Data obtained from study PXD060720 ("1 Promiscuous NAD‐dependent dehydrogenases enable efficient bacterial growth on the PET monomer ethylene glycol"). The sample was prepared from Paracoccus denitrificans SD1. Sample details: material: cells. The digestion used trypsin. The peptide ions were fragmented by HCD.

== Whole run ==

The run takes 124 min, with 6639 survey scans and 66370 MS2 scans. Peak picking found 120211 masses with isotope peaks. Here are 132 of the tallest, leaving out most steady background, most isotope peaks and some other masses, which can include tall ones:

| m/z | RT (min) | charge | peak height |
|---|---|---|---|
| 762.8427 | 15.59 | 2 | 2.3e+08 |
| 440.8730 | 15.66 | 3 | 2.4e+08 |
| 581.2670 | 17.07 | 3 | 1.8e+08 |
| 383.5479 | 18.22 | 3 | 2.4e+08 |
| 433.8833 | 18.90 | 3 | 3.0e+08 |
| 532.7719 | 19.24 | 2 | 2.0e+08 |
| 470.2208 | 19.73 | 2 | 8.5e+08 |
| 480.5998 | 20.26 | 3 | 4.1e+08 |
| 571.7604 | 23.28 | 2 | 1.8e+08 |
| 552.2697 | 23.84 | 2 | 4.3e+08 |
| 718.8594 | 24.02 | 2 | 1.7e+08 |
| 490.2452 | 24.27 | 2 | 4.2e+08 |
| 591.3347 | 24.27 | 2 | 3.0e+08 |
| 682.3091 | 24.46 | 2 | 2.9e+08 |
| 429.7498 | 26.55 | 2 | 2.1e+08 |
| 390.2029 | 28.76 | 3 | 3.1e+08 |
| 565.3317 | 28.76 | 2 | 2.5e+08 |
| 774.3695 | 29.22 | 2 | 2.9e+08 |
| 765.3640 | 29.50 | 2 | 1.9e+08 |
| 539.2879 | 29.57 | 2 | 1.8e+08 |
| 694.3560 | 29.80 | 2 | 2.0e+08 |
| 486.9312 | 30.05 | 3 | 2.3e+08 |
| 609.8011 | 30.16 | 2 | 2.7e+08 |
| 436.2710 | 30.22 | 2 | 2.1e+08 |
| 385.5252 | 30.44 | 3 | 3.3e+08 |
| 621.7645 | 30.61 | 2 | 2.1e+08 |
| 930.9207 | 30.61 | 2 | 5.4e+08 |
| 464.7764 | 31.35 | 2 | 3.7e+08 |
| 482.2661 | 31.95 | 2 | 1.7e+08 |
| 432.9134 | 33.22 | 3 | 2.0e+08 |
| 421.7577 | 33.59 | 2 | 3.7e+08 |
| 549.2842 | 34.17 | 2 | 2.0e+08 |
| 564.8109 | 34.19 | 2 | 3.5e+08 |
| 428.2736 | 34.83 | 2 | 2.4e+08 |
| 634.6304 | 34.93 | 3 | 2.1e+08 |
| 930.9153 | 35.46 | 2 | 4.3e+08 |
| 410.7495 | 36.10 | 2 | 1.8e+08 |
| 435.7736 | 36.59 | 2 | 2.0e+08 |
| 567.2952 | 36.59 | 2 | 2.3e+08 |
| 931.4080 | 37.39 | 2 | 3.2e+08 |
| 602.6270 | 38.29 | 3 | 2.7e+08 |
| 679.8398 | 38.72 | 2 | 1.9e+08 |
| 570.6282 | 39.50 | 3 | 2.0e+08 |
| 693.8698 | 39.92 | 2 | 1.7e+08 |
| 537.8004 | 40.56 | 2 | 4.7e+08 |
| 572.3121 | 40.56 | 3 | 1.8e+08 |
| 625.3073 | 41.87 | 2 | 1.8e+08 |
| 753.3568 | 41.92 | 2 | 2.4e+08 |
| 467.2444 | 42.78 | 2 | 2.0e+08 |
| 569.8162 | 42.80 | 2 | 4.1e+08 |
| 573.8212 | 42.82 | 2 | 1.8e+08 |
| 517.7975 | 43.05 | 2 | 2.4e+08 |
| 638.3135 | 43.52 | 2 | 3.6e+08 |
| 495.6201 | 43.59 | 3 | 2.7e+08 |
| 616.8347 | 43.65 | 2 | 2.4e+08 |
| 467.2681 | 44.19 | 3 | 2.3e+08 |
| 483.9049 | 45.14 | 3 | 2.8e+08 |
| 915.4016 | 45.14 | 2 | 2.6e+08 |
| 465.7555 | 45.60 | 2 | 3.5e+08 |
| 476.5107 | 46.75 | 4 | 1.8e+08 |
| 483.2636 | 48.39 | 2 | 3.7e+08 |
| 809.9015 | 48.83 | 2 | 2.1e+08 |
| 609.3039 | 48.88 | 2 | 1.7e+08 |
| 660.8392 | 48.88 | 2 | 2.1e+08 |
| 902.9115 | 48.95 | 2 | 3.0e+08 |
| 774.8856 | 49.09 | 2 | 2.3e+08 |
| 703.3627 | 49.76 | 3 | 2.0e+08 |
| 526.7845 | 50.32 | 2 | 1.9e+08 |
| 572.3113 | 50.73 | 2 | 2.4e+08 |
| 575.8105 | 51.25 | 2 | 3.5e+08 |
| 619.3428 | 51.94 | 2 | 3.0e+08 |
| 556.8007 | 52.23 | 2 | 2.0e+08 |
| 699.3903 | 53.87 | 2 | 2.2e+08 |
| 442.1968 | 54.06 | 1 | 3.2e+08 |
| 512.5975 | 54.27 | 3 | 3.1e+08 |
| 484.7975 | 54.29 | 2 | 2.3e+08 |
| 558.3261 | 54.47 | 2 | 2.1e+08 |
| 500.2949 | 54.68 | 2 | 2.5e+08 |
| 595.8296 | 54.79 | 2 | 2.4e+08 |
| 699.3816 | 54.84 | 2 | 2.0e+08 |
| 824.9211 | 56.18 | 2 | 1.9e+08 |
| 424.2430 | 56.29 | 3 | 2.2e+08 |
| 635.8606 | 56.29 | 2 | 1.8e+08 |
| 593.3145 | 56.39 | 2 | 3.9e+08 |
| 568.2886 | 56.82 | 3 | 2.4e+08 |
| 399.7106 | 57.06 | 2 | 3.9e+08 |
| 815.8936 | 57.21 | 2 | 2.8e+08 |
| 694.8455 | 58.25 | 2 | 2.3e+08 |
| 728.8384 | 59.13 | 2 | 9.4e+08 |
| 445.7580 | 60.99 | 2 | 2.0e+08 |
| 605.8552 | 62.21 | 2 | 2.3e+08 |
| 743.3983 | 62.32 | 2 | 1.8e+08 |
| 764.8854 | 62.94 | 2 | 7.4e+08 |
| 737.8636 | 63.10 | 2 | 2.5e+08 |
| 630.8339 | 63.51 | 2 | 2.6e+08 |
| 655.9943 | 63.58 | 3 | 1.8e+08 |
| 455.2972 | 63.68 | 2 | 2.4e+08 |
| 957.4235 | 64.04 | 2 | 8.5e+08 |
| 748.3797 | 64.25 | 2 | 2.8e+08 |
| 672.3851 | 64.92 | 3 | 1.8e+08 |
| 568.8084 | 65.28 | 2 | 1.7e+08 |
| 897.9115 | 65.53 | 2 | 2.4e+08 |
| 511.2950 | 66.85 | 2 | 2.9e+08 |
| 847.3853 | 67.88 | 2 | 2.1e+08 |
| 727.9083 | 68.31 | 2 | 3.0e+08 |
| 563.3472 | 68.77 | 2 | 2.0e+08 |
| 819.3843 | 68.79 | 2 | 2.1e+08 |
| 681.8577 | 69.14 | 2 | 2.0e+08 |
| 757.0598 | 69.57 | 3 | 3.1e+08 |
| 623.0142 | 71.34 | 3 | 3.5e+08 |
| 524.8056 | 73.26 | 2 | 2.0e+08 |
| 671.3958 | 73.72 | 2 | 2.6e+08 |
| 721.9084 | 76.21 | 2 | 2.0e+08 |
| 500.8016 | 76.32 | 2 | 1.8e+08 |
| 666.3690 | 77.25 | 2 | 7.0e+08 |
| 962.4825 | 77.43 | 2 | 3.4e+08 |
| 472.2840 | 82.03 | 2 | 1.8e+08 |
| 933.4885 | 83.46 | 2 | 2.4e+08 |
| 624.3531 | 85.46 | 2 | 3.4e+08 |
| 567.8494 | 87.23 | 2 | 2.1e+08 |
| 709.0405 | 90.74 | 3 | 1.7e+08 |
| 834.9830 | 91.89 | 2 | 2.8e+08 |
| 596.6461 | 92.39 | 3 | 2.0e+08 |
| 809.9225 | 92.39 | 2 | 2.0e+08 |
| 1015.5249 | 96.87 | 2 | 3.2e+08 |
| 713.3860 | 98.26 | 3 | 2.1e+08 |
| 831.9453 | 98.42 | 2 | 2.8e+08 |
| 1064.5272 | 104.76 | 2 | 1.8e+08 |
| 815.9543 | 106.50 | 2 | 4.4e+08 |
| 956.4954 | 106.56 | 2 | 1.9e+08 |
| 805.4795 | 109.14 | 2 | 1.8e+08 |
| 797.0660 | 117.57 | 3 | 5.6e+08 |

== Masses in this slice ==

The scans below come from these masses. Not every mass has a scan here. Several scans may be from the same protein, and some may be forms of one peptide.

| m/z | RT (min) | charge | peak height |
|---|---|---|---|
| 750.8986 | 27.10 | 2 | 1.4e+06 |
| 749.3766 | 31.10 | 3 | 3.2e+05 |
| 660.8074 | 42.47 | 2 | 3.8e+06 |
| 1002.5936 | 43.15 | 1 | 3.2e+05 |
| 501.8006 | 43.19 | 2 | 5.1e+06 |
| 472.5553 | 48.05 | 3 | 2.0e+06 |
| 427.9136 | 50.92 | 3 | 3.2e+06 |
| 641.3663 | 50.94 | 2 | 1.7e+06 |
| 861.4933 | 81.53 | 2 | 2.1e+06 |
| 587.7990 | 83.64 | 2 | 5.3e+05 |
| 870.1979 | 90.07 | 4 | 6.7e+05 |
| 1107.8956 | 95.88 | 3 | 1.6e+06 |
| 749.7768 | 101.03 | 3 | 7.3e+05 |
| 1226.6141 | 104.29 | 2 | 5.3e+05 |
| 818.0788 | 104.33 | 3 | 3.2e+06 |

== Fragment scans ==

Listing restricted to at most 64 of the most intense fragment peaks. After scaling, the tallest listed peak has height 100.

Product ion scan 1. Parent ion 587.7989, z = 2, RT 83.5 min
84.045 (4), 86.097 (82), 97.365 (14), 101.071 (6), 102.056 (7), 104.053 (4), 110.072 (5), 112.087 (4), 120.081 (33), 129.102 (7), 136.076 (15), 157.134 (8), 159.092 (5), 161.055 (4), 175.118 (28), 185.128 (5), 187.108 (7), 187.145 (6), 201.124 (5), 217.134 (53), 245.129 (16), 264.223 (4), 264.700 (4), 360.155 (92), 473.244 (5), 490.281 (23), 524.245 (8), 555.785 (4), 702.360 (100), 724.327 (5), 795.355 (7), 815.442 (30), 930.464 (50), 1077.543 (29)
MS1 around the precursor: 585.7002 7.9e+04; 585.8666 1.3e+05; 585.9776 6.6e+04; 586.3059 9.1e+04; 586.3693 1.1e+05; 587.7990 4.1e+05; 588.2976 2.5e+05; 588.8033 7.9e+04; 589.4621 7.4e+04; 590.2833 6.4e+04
Labelled peaks: L/I immonium = 86.097 | M immonium = 104.053 | R-NH3 immonium = 112.087 | F immonium = 120.081 | y1 = 175.118 | a2 = 217.134 | b2 = 245.129 | b3 = 360.155 | b4 = 473.244 | y4 = 490.281 | y6 = 702.360 | y7 = 815.442 | y8 = 930.464 | y9 = 1077.543
Candidate sequences:
* PFDLPDLMAR - 99%

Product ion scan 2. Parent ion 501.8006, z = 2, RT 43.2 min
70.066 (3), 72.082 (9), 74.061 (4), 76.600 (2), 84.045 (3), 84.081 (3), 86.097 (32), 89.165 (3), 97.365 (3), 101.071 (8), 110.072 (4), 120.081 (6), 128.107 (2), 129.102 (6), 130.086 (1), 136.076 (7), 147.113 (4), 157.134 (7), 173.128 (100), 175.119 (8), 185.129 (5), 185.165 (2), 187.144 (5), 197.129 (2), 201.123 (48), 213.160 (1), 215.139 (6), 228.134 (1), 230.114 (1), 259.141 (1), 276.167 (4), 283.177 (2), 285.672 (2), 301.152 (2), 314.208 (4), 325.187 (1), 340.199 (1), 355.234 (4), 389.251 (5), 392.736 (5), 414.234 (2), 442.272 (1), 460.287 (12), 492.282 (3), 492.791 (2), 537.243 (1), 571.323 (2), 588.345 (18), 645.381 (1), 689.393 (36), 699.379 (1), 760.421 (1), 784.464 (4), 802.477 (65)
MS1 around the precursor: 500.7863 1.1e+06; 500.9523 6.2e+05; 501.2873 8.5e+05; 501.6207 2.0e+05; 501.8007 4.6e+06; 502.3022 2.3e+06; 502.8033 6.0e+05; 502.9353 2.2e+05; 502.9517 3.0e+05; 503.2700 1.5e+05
Labelled peaks: V immonium = 72.082 | a1 = 74.061 | Q-NH3 immonium = 84.045 | L/I immonium = 86.097 | Q immonium = 101.071 | internal AL-CO = 157.134 | a2 = 173.128 | y1 = 175.119 | internal AL = 185.129 | internal VL-CO = 185.165 | internal LT-CO = 187.144 | internal LT-H2O = 197.129 | b2 = 201.123 | internal VL = 213.160 | internal LT = 215.139 | internal TQ = 230.114 | y2-NH3 = 259.141 | y2 = 276.167 | y5-H2O 2+ = 285.672 | internal TQA = 301.152 | b3 = 314.208 | y3 = 389.251 | y7-H2O 2+ = 392.736 | internal LTQA = 414.234 | y4-H2O = 442.272 | y4 = 460.287 | prec-H2O 2+ = 492.791 | y5-NH3 = 571.323 | y5 = 588.345 | y6 = 689.393 | y7-H2O = 784.464 | y7 = 802.477
Candidate sequences:
* TVLTQALTR - 99%

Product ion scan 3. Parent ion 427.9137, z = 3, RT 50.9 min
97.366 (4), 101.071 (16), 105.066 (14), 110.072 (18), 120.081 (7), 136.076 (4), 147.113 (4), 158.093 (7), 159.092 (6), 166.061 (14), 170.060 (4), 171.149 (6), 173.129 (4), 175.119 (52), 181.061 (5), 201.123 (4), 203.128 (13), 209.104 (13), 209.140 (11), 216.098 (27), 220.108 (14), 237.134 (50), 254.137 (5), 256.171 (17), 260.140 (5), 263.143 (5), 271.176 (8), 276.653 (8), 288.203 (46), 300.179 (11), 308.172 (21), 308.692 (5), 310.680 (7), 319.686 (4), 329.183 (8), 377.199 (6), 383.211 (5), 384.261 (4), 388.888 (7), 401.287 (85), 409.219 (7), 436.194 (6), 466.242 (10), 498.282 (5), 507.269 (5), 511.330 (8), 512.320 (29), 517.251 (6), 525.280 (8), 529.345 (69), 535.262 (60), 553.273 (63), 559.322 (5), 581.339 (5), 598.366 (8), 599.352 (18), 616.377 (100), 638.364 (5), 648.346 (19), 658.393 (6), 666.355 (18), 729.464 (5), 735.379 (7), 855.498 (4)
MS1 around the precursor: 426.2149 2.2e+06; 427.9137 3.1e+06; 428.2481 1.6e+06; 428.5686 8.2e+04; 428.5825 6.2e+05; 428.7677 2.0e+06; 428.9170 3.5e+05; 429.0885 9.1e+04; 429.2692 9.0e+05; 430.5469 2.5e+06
Labelled peaks: Q immonium = 101.071 | H immonium = 110.072 | y1-NH3 = 158.093 | internal SL-CO = 173.129 | y1 = 175.119 | internal SL = 201.123 | internal HA = 209.104 | a2 = 209.140 | internal SQ = 216.098 | b2 = 237.134 | y2-NH3 = 271.176 | y2 = 288.203 | y5-NH3 2+ = 300.179 | b3 = 308.172 | y5 2+ = 308.692 | internal LSQ = 329.183 | b8 2+ = 377.199 | y3-NH3 = 384.261 | y3 = 401.287 | b4 = 409.219 | b5 = 466.242 | y4-NH3 = 512.320 | a6 = 525.280 | y4 = 529.345 | b6-H2O = 535.262 | b6 = 553.273 | y5-H2O = 598.366 | y5-NH3 = 599.352 | y5 = 616.377 | a7 = 638.364 | b7-H2O = 648.346 | b7 = 666.355 | y6 = 729.464 | b8-H2O = 735.379 | y8-H2O = 855.498
Candidate sequences:
* VHATGSLSQLLR - 99%

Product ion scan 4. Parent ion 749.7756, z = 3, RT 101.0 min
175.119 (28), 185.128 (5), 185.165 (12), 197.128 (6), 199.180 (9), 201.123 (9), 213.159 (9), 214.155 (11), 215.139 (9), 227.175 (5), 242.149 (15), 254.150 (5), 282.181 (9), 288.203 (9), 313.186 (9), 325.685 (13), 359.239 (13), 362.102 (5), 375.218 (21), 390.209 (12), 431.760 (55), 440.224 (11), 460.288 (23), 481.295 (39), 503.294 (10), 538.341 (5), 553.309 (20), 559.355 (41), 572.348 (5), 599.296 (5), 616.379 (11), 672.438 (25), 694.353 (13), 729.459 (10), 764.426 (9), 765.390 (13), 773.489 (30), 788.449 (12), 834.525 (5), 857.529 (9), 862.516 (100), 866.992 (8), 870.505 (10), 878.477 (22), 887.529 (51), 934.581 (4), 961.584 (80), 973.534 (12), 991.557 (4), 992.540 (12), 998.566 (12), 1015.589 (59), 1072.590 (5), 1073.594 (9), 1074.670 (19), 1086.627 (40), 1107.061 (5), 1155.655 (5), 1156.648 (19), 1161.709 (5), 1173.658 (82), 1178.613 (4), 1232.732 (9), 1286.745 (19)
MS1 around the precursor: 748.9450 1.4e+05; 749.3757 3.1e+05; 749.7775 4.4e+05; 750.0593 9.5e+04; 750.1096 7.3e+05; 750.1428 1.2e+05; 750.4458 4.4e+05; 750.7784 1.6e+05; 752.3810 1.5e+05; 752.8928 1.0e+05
Labelled peaks: y1 = 175.119 | internal AI = 185.128 | internal VI-CO = 185.165 | internal PV = 197.128 | internal IS = 201.123 | internal VI = 213.159 | internal TI = 215.139 | y2 = 288.203 | b6 2+ = 325.685 | y3 = 359.239 | b7 2+ = 375.218 | b8 2+ = 431.760 | b4 = 440.224 | y4 = 460.288 | b9 2+ = 481.295 | b5 = 553.309 | y5 = 559.355 | b11-H2O 2+ = 572.348 | y6 = 672.438 | y7 = 773.489 | b15 2+ = 788.449 | a8 = 834.525 | b8 = 862.516 | y8-NH3 = 870.505 | y8 = 887.529 | b9 = 961.584 | y9-NH3 = 998.566 | y9 = 1015.589 | b10 = 1074.670 | y10 = 1086.627 | y11-H2O = 1155.655 | b11 = 1161.709 | y11 = 1173.658 | b12 = 1232.732 | y12 = 1286.745
Candidate sequences:
* ARPDLPVIVISAQNTIVTAIR - 99%
Likely also present: DMDFLLAGDVFTR [z=2] - b3 = 362.102 | y6 = 694.353 | y7 = 765.390 | y8 = 878.477 | y9 = 991.557

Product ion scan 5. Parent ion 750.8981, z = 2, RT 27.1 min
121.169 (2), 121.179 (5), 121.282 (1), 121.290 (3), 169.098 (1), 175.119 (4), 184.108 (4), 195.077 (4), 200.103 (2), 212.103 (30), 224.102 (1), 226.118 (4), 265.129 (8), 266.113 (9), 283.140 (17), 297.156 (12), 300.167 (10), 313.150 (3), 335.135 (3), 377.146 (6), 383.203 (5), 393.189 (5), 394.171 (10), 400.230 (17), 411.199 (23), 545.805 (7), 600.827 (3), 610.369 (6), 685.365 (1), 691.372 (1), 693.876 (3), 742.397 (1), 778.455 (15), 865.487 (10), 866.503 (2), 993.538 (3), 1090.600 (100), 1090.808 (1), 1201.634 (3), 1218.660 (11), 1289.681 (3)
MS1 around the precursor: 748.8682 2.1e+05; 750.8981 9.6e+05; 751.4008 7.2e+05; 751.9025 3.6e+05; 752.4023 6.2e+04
Labelled peaks: internal PA = 169.098 | y1 = 175.119 | a2 = 184.108 | b2-NH3 = 195.077 | internal AQ = 200.103 | b2 = 212.103 | internal QP = 226.118 | b3-H2O = 265.129 | b3-NH3 = 266.113 | b3 = 283.140 | internal PAQ = 297.156 | internal PQS = 313.150 | y3-NH3 = 383.203 | b4-H2O = 393.189 | b4-NH3 = 394.171 | y3 = 400.230 | b4 = 411.199 | y10 2+ = 545.805 | y11-H2O 2+ = 600.827 | y5 = 610.369 | y13-NH3 2+ = 685.365 | y13 2+ = 693.876 | y7 = 778.455 | y8 = 865.487 | y9 = 993.538 | y10 = 1090.600 | y11-NH3 = 1201.634 | y11 = 1218.660
Candidate sequences:
* NPAQPQSPAPIPQR - 99%

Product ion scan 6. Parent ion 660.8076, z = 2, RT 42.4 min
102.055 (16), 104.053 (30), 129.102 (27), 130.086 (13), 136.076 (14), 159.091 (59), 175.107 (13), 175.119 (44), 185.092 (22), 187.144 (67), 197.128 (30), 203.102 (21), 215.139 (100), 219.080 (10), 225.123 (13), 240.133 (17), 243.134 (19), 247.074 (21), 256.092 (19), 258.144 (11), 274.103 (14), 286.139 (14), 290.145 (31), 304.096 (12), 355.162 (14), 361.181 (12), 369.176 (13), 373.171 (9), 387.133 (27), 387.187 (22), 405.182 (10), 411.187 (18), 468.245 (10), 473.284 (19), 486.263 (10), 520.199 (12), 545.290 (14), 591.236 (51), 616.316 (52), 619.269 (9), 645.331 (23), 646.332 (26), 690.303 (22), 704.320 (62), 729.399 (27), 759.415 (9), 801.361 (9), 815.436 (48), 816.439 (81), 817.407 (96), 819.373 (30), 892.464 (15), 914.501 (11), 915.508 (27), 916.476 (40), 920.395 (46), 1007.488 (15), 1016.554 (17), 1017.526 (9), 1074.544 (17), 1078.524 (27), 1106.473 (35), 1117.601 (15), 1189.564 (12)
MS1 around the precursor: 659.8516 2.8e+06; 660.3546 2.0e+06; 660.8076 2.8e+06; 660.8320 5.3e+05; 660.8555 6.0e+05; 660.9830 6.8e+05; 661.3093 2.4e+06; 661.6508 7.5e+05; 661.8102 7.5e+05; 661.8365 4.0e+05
Labelled peaks: M immonium = 104.053 | y1 = 175.119 | a2 = 219.080 | internal GTV-H2O = 240.133 | b2 = 247.074 | internal DGT-H2O = 256.092 | internal GTV = 258.144 | internal DGT = 274.103 | y2 = 290.145 | b3 = 304.096 | internal DGTV = 373.171 | b4-H2O = 387.133 | y4 = 520.199 | y5 = 591.236 | y6 = 704.320 | y7 = 817.407 | y8 = 916.476 | y9 = 1017.526 | y10 = 1074.544 | y11 = 1189.564
Candidate sequences:
* MDGTVLIADDDR - 99%
Likely also present: TTTTVGLGDALNR [z=2] - b2 = 203.102 | y4 = 473.284 | y6 = 645.331 | y8 = 815.436 | y9 = 914.501

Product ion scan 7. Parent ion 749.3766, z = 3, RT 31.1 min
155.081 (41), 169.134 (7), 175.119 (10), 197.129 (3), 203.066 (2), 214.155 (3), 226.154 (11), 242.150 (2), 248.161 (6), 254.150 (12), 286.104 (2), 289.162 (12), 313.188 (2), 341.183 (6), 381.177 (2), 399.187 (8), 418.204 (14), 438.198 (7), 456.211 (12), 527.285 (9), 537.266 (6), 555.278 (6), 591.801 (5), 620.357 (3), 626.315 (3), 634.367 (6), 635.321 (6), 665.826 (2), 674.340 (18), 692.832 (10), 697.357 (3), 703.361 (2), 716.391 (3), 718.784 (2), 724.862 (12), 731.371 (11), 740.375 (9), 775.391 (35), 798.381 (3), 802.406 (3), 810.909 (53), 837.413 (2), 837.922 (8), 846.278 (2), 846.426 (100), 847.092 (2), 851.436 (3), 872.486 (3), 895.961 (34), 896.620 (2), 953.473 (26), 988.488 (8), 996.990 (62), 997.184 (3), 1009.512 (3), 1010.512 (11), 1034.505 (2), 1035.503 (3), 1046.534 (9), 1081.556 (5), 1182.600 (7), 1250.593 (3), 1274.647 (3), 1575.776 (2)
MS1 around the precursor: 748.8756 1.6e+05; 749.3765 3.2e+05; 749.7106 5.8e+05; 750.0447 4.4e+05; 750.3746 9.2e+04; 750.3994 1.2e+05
Labelled peaks: b2 = 155.081 | internal PV-CO = 169.134 | y1 = 175.119 | internal PV = 197.129 | internal SD = 203.066 | a3 = 226.154 | internal VAA = 242.150 | b3 = 254.150 | y2 = 289.162 | a4 = 313.188 | b4 = 341.183 | internal PPAD = 381.177 | internal PVSD = 399.187 | y3 = 418.204 | b5-H2O = 438.198 | b5 = 456.211 | a6 = 527.285 | b6-H2O = 537.266 | b6 = 555.278 | b7 = 626.315 | y12-NH3 2+ = 665.826 | y12 2+ = 674.340 | b8 = 697.357 | y13 2+ = 724.862 | y14 2+ = 775.391 | y7 = 798.381 | y15 2+ = 810.909 | y16 2+ = 846.426 | y17 2+ = 895.961 | y18 2+ = 953.473 | y19 2+ = 996.990 | y9-NH3 = 1034.505 | y20 2+ = 1046.534 | b14-H2O = 1274.647
Candidate sequences:
* GPVSDVAATTPAQPRPPADENR - 99%

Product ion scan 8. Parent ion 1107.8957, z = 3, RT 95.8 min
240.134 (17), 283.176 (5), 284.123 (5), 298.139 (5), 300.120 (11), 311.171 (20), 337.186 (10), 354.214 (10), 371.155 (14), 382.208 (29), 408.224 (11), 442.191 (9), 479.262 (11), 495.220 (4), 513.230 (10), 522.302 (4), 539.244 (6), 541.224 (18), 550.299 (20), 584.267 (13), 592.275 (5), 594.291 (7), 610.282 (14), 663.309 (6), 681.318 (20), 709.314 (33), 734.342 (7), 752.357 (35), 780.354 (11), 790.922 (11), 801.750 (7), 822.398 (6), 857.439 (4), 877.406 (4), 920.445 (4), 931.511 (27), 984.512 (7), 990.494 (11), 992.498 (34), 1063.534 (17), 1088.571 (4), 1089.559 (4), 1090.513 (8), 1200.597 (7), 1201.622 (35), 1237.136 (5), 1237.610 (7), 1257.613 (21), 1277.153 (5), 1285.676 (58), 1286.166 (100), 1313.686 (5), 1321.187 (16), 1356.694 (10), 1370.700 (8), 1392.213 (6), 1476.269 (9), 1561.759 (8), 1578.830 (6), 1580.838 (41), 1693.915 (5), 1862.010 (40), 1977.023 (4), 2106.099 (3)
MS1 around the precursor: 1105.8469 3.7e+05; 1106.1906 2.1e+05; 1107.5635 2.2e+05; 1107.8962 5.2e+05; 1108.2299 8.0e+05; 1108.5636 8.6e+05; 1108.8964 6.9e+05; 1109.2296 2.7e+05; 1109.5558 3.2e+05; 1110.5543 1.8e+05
Labelled peaks: internal APA = 240.134 | internal DPA = 284.123 | internal APE = 298.139 | b3 = 300.120 | internal APAA = 311.171 | internal PAPA = 337.186 | b4 = 371.155 | internal PAAAA = 382.208 | internal PAPAA = 408.224 | internal PAPAAA = 479.262 | b6 = 539.244 | internal PEAGAD = 541.224 | b7-H2O = 592.275 | b7 = 610.282 | b8-H2O = 663.309 | b8 = 681.318 | b9-H2O = 734.342 | b9 = 752.357 | y14 2+ = 790.922 | b11 = 920.445 | y17 2+ = 931.511 | y8 = 992.498 | y9 = 1063.534 | y21 2+ = 1088.571 | y10 = 1200.597 | y23 2+ = 1201.622 | y24 2+ = 1237.136 | y11 = 1257.613 | y25-NH3 2+ = 1277.153 | y25 2+ = 1285.676 | y26 2+ = 1321.187 | y27 2+ = 1356.694 | y12 = 1370.700 | y28 2+ = 1392.213 | y30 2+ = 1476.269 | y14 = 1580.838 | y15 = 1693.915 | y17 = 1862.010 | y18 = 1977.023
Candidate sequences:
* SDPAPAAAAPAPEAGADPALPLIGHAPSMQNLFR - 99%

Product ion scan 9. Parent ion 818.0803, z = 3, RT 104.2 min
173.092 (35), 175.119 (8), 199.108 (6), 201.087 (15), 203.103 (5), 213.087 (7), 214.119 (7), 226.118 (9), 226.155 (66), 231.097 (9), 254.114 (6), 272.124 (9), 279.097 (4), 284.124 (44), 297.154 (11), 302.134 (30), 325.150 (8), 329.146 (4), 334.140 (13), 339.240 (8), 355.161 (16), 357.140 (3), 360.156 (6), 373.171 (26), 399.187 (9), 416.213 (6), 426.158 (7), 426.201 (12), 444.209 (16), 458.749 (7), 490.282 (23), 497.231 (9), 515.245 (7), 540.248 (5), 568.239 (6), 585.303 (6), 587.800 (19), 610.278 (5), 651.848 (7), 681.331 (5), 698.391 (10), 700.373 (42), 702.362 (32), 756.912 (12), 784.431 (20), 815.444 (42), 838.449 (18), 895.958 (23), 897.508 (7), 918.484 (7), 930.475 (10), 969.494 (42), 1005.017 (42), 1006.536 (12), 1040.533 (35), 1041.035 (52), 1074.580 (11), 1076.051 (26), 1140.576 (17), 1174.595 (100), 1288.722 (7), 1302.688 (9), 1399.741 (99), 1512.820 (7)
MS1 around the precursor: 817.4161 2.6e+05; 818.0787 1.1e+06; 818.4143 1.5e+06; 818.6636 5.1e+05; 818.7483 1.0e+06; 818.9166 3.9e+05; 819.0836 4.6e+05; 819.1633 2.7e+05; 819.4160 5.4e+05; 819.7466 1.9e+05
Relative to scan 1, the neutral mass is about 1277.64 Da heavier. Recurring here: that scan's y1, y4, y6, y7 and y8.
Labelled peaks: b2 = 173.092 | y1 = 175.119 | internal EA = 201.087 | internal TE-CO = 203.103 | internal PD = 213.087 | internal AAA = 214.119 | internal PK = 226.155 | internal TE = 231.097 | internal EAA-H2O = 254.114 | internal EAA = 272.124 | internal DY = 279.097 | b3-H2O = 284.124 | b3 = 302.134 | internal AFD = 334.140 | internal LPK = 339.240 | b4-H2O = 355.161 | internal PFD = 360.156 | b4 = 373.171 | a5 = 416.213 | b5-H2O = 426.201 | b5 = 444.209 | y4 = 490.282 | b6-H2O = 497.231 | b6 = 515.245 | internal PKPFD = 585.303 | y10 2+ = 587.800 | y11 2+ = 651.848 | internal PKPFDL = 698.391 | y12 2+ = 700.373 | y6 = 702.362 | y13 2+ = 756.912 | y7 = 815.444 | y14 2+ = 838.449 | y15 2+ = 895.958 | y8 = 930.475 | y16 2+ = 969.494 | y17 2+ = 1005.017 | y18 2+ = 1040.533 | y18 2+ 13C = 1041.035 | y19 2+ = 1076.051 | y20 2+ = 1140.576 | y10 = 1174.595 | y11 = 1302.688 | y12 = 1399.741 | y13 = 1512.820
Candidate sequences:
* ATEAAAFDYLPKPFDLPDLMAR - 99%

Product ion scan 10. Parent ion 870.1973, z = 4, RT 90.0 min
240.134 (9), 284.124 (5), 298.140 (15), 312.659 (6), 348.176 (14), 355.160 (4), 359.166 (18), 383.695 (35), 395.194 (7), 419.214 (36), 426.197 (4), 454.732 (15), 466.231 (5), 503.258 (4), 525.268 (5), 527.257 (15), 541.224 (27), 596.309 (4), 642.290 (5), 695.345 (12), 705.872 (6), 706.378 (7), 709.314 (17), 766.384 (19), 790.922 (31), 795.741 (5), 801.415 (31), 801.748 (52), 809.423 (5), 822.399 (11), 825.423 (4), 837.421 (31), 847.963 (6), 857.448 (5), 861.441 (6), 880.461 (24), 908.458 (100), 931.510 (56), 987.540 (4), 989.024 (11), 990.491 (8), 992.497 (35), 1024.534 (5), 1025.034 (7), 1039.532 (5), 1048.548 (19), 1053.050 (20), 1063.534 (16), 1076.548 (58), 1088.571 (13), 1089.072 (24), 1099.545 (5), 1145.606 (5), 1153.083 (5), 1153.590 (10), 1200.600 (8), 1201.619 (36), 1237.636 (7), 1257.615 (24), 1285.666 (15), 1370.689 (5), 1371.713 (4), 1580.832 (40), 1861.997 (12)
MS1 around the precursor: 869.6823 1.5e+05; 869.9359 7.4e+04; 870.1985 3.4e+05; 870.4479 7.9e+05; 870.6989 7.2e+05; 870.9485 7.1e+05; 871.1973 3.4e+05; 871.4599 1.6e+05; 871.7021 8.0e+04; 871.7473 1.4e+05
Compared with scan 8, this peptide measures about 156.09 Da heavier. Shared peaks include scan 8's y12, y14, y14 2+, y17, y17 2+, y21 2+, y23 2+ and y25 2+. Moved by the same mass: scan 8's b4 to 527.257 (b5 here), b6 to 695.345 (b7 here), b7 to 766.384 (b8 here), b8 to 837.421 (b9 here), b9 to 908.458 (b10 here).
Labelled peaks: internal APA = 240.134 | internal DPA = 284.124 | internal APE = 298.140 | b6 2+ = 312.659 | b7 2+ = 348.176 | internal PEAG = 355.160 | b3 = 359.166 | b8 2+ = 383.695 | internal PAPE = 395.194 | b9 2+ = 419.214 | internal PEAGA = 426.197 | b10 2+ = 454.732 | internal PAPEA = 466.231 | b11 2+ = 503.258 | b5 = 527.257 | internal PEAGAD = 541.224 | b7 = 695.345 | b8 = 766.384 | y14 2+ = 790.922 | y23 3+ = 801.415 | y23 3+ 13C = 801.748 | a9 = 809.423 | b9 = 837.421 | y25 3+ = 857.448 | a10 = 880.461 | b10 = 908.458 | y17 2+ = 931.510 | y18 2+ = 989.024 | y8 = 992.497 | y19 2+ = 1024.534 | y19 2+ 13C = 1025.034 | a12 = 1048.548 | y20 2+ = 1053.050 | y9 = 1063.534 | b12 = 1076.548 | y21 2+ = 1088.571 | y21 2+ 13C = 1089.072 | y22 2+ = 1153.083 | y22 2+ 13C = 1153.590 | y10 = 1200.600 | y23 2+ = 1201.619 | y11 = 1257.615 | y25 2+ = 1285.666 | y12 = 1370.689 | y14 = 1580.832 | y17 = 1861.997
Candidate sequences:
* RSDPAPAAAAPAPEAGADPALPLIGHAPSMQNLFR - 99%

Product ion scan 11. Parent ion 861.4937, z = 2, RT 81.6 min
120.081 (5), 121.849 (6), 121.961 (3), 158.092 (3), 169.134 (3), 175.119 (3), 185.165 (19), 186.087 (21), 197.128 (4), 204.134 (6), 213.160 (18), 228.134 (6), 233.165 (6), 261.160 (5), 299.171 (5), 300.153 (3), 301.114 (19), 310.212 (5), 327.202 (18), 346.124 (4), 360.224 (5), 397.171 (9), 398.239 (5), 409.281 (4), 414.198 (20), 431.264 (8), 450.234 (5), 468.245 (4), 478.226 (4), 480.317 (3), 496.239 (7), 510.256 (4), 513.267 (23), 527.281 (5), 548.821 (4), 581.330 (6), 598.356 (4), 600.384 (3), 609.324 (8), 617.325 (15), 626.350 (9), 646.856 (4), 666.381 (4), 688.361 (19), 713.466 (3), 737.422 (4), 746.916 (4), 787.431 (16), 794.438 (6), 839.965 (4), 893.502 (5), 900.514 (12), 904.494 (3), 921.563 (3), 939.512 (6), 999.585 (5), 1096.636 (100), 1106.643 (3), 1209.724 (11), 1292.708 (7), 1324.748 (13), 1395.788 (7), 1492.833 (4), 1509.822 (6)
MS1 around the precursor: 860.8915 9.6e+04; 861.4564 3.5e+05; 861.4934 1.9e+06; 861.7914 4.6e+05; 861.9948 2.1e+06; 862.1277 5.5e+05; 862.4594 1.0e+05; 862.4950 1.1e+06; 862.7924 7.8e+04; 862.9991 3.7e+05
Labelled peaks: internal NA-CO = 158.092 | internal PV-CO = 169.134 | a2 = 185.165 | internal NA = 186.087 | internal PV = 197.128 | y2 = 204.134 | b2 = 213.160 | internal LN = 228.134 | internal LNA = 299.171 | internal ADL = 300.153 | internal NAD = 301.114 | internal LPV = 310.212 | b3 = 327.202 | y4 = 360.224 | b4 = 398.239 | internal PVIV = 409.281 | internal LNAD = 414.198 | y5 = 431.264 | internal PVIVA = 480.317 | b5-NH3 = 496.239 | b5 = 513.267 | y12 2+ = 548.821 | a6 = 598.356 | b6-NH3 = 609.324 | y7 = 617.325 | b6 = 626.350 | y8 = 688.361 | y9 = 787.431 | y10 = 900.514 | y11 = 999.585 | y12 = 1096.636 | y13 = 1209.724 | y14 = 1324.748 | y15 = 1395.788 | y16 = 1509.822
Candidate sequences:
* VLNADLPVIVAGEAGVGK - 99%

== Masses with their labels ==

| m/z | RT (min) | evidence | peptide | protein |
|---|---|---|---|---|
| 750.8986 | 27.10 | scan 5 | NPAQPQSPAPIPQR | Cell division and transport-associated protein TolA (A1AZV3) |
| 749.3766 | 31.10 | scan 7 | GPVSDVAATTPAQPRPPADENR | Cell division and transport-associated protein TolA (A1AZV3) |
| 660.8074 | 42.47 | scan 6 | MDGTVLIADDDR | DNA-binding transcriptional regulator NtrC (A1B9J9) |
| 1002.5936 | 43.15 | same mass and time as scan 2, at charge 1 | TVLTQALTR | DNA-binding transcriptional regulator NtrC (A1B9J9) |
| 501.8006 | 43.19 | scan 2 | TVLTQALTR | DNA-binding transcriptional regulator NtrC (A1B9J9) |
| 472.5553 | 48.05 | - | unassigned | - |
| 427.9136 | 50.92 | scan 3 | VHATGSLSQLLR | DNA-binding transcriptional regulator NtrC (A1B9J9) |
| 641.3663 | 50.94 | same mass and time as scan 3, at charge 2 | VHATGSLSQLLR | DNA-binding transcriptional regulator NtrC (A1B9J9) |
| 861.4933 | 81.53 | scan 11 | VLNADLPVIVAGEAGVGK | DNA-binding transcriptional regulator NtrC (A1B9J9) |
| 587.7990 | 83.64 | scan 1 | PFDLPDLMAR | DNA-binding transcriptional regulator NtrC (A1B9J9) |
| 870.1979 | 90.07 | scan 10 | RSDPAPAAAAPAPEAGADPALPLIGHAPSMQNLFR | DNA-binding transcriptional regulator NtrC (A1B9J9) |
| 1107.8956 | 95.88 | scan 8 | SDPAPAAAAPAPEAGADPALPLIGHAPSMQNLFR | DNA-binding transcriptional regulator NtrC (A1B9J9) |
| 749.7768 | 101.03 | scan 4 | ARPDLPVIVISAQNTIVTAIR | DNA-binding transcriptional regulator NtrC (A1B9J9) |
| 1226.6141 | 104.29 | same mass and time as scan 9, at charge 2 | ATEAAAFDYLPKPFDLPDLMAR | DNA-binding transcriptional regulator NtrC (A1B9J9) |
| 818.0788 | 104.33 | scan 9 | ATEAAAFDYLPKPFDLPDLMAR | DNA-binding transcriptional regulator NtrC (A1B9J9) |

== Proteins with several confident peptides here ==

- Scans 1, 2, 3, 4, 6, 8, 9, 10 and 11: 9 peptides of DNA-binding transcriptional regulator NtrC (Pden_4129, A1B9J9). These scans cover residues 1-12, 16-24, 29-40, 71-113, 124-158 and 163-180 of its 485 residues.
- Scans 5 and 7: 2 peptides of Cell division and transport-associated protein TolA (Pden_0685, A1AZV3). These scans cover residues 62-83 and 158-171 of its 514 residues.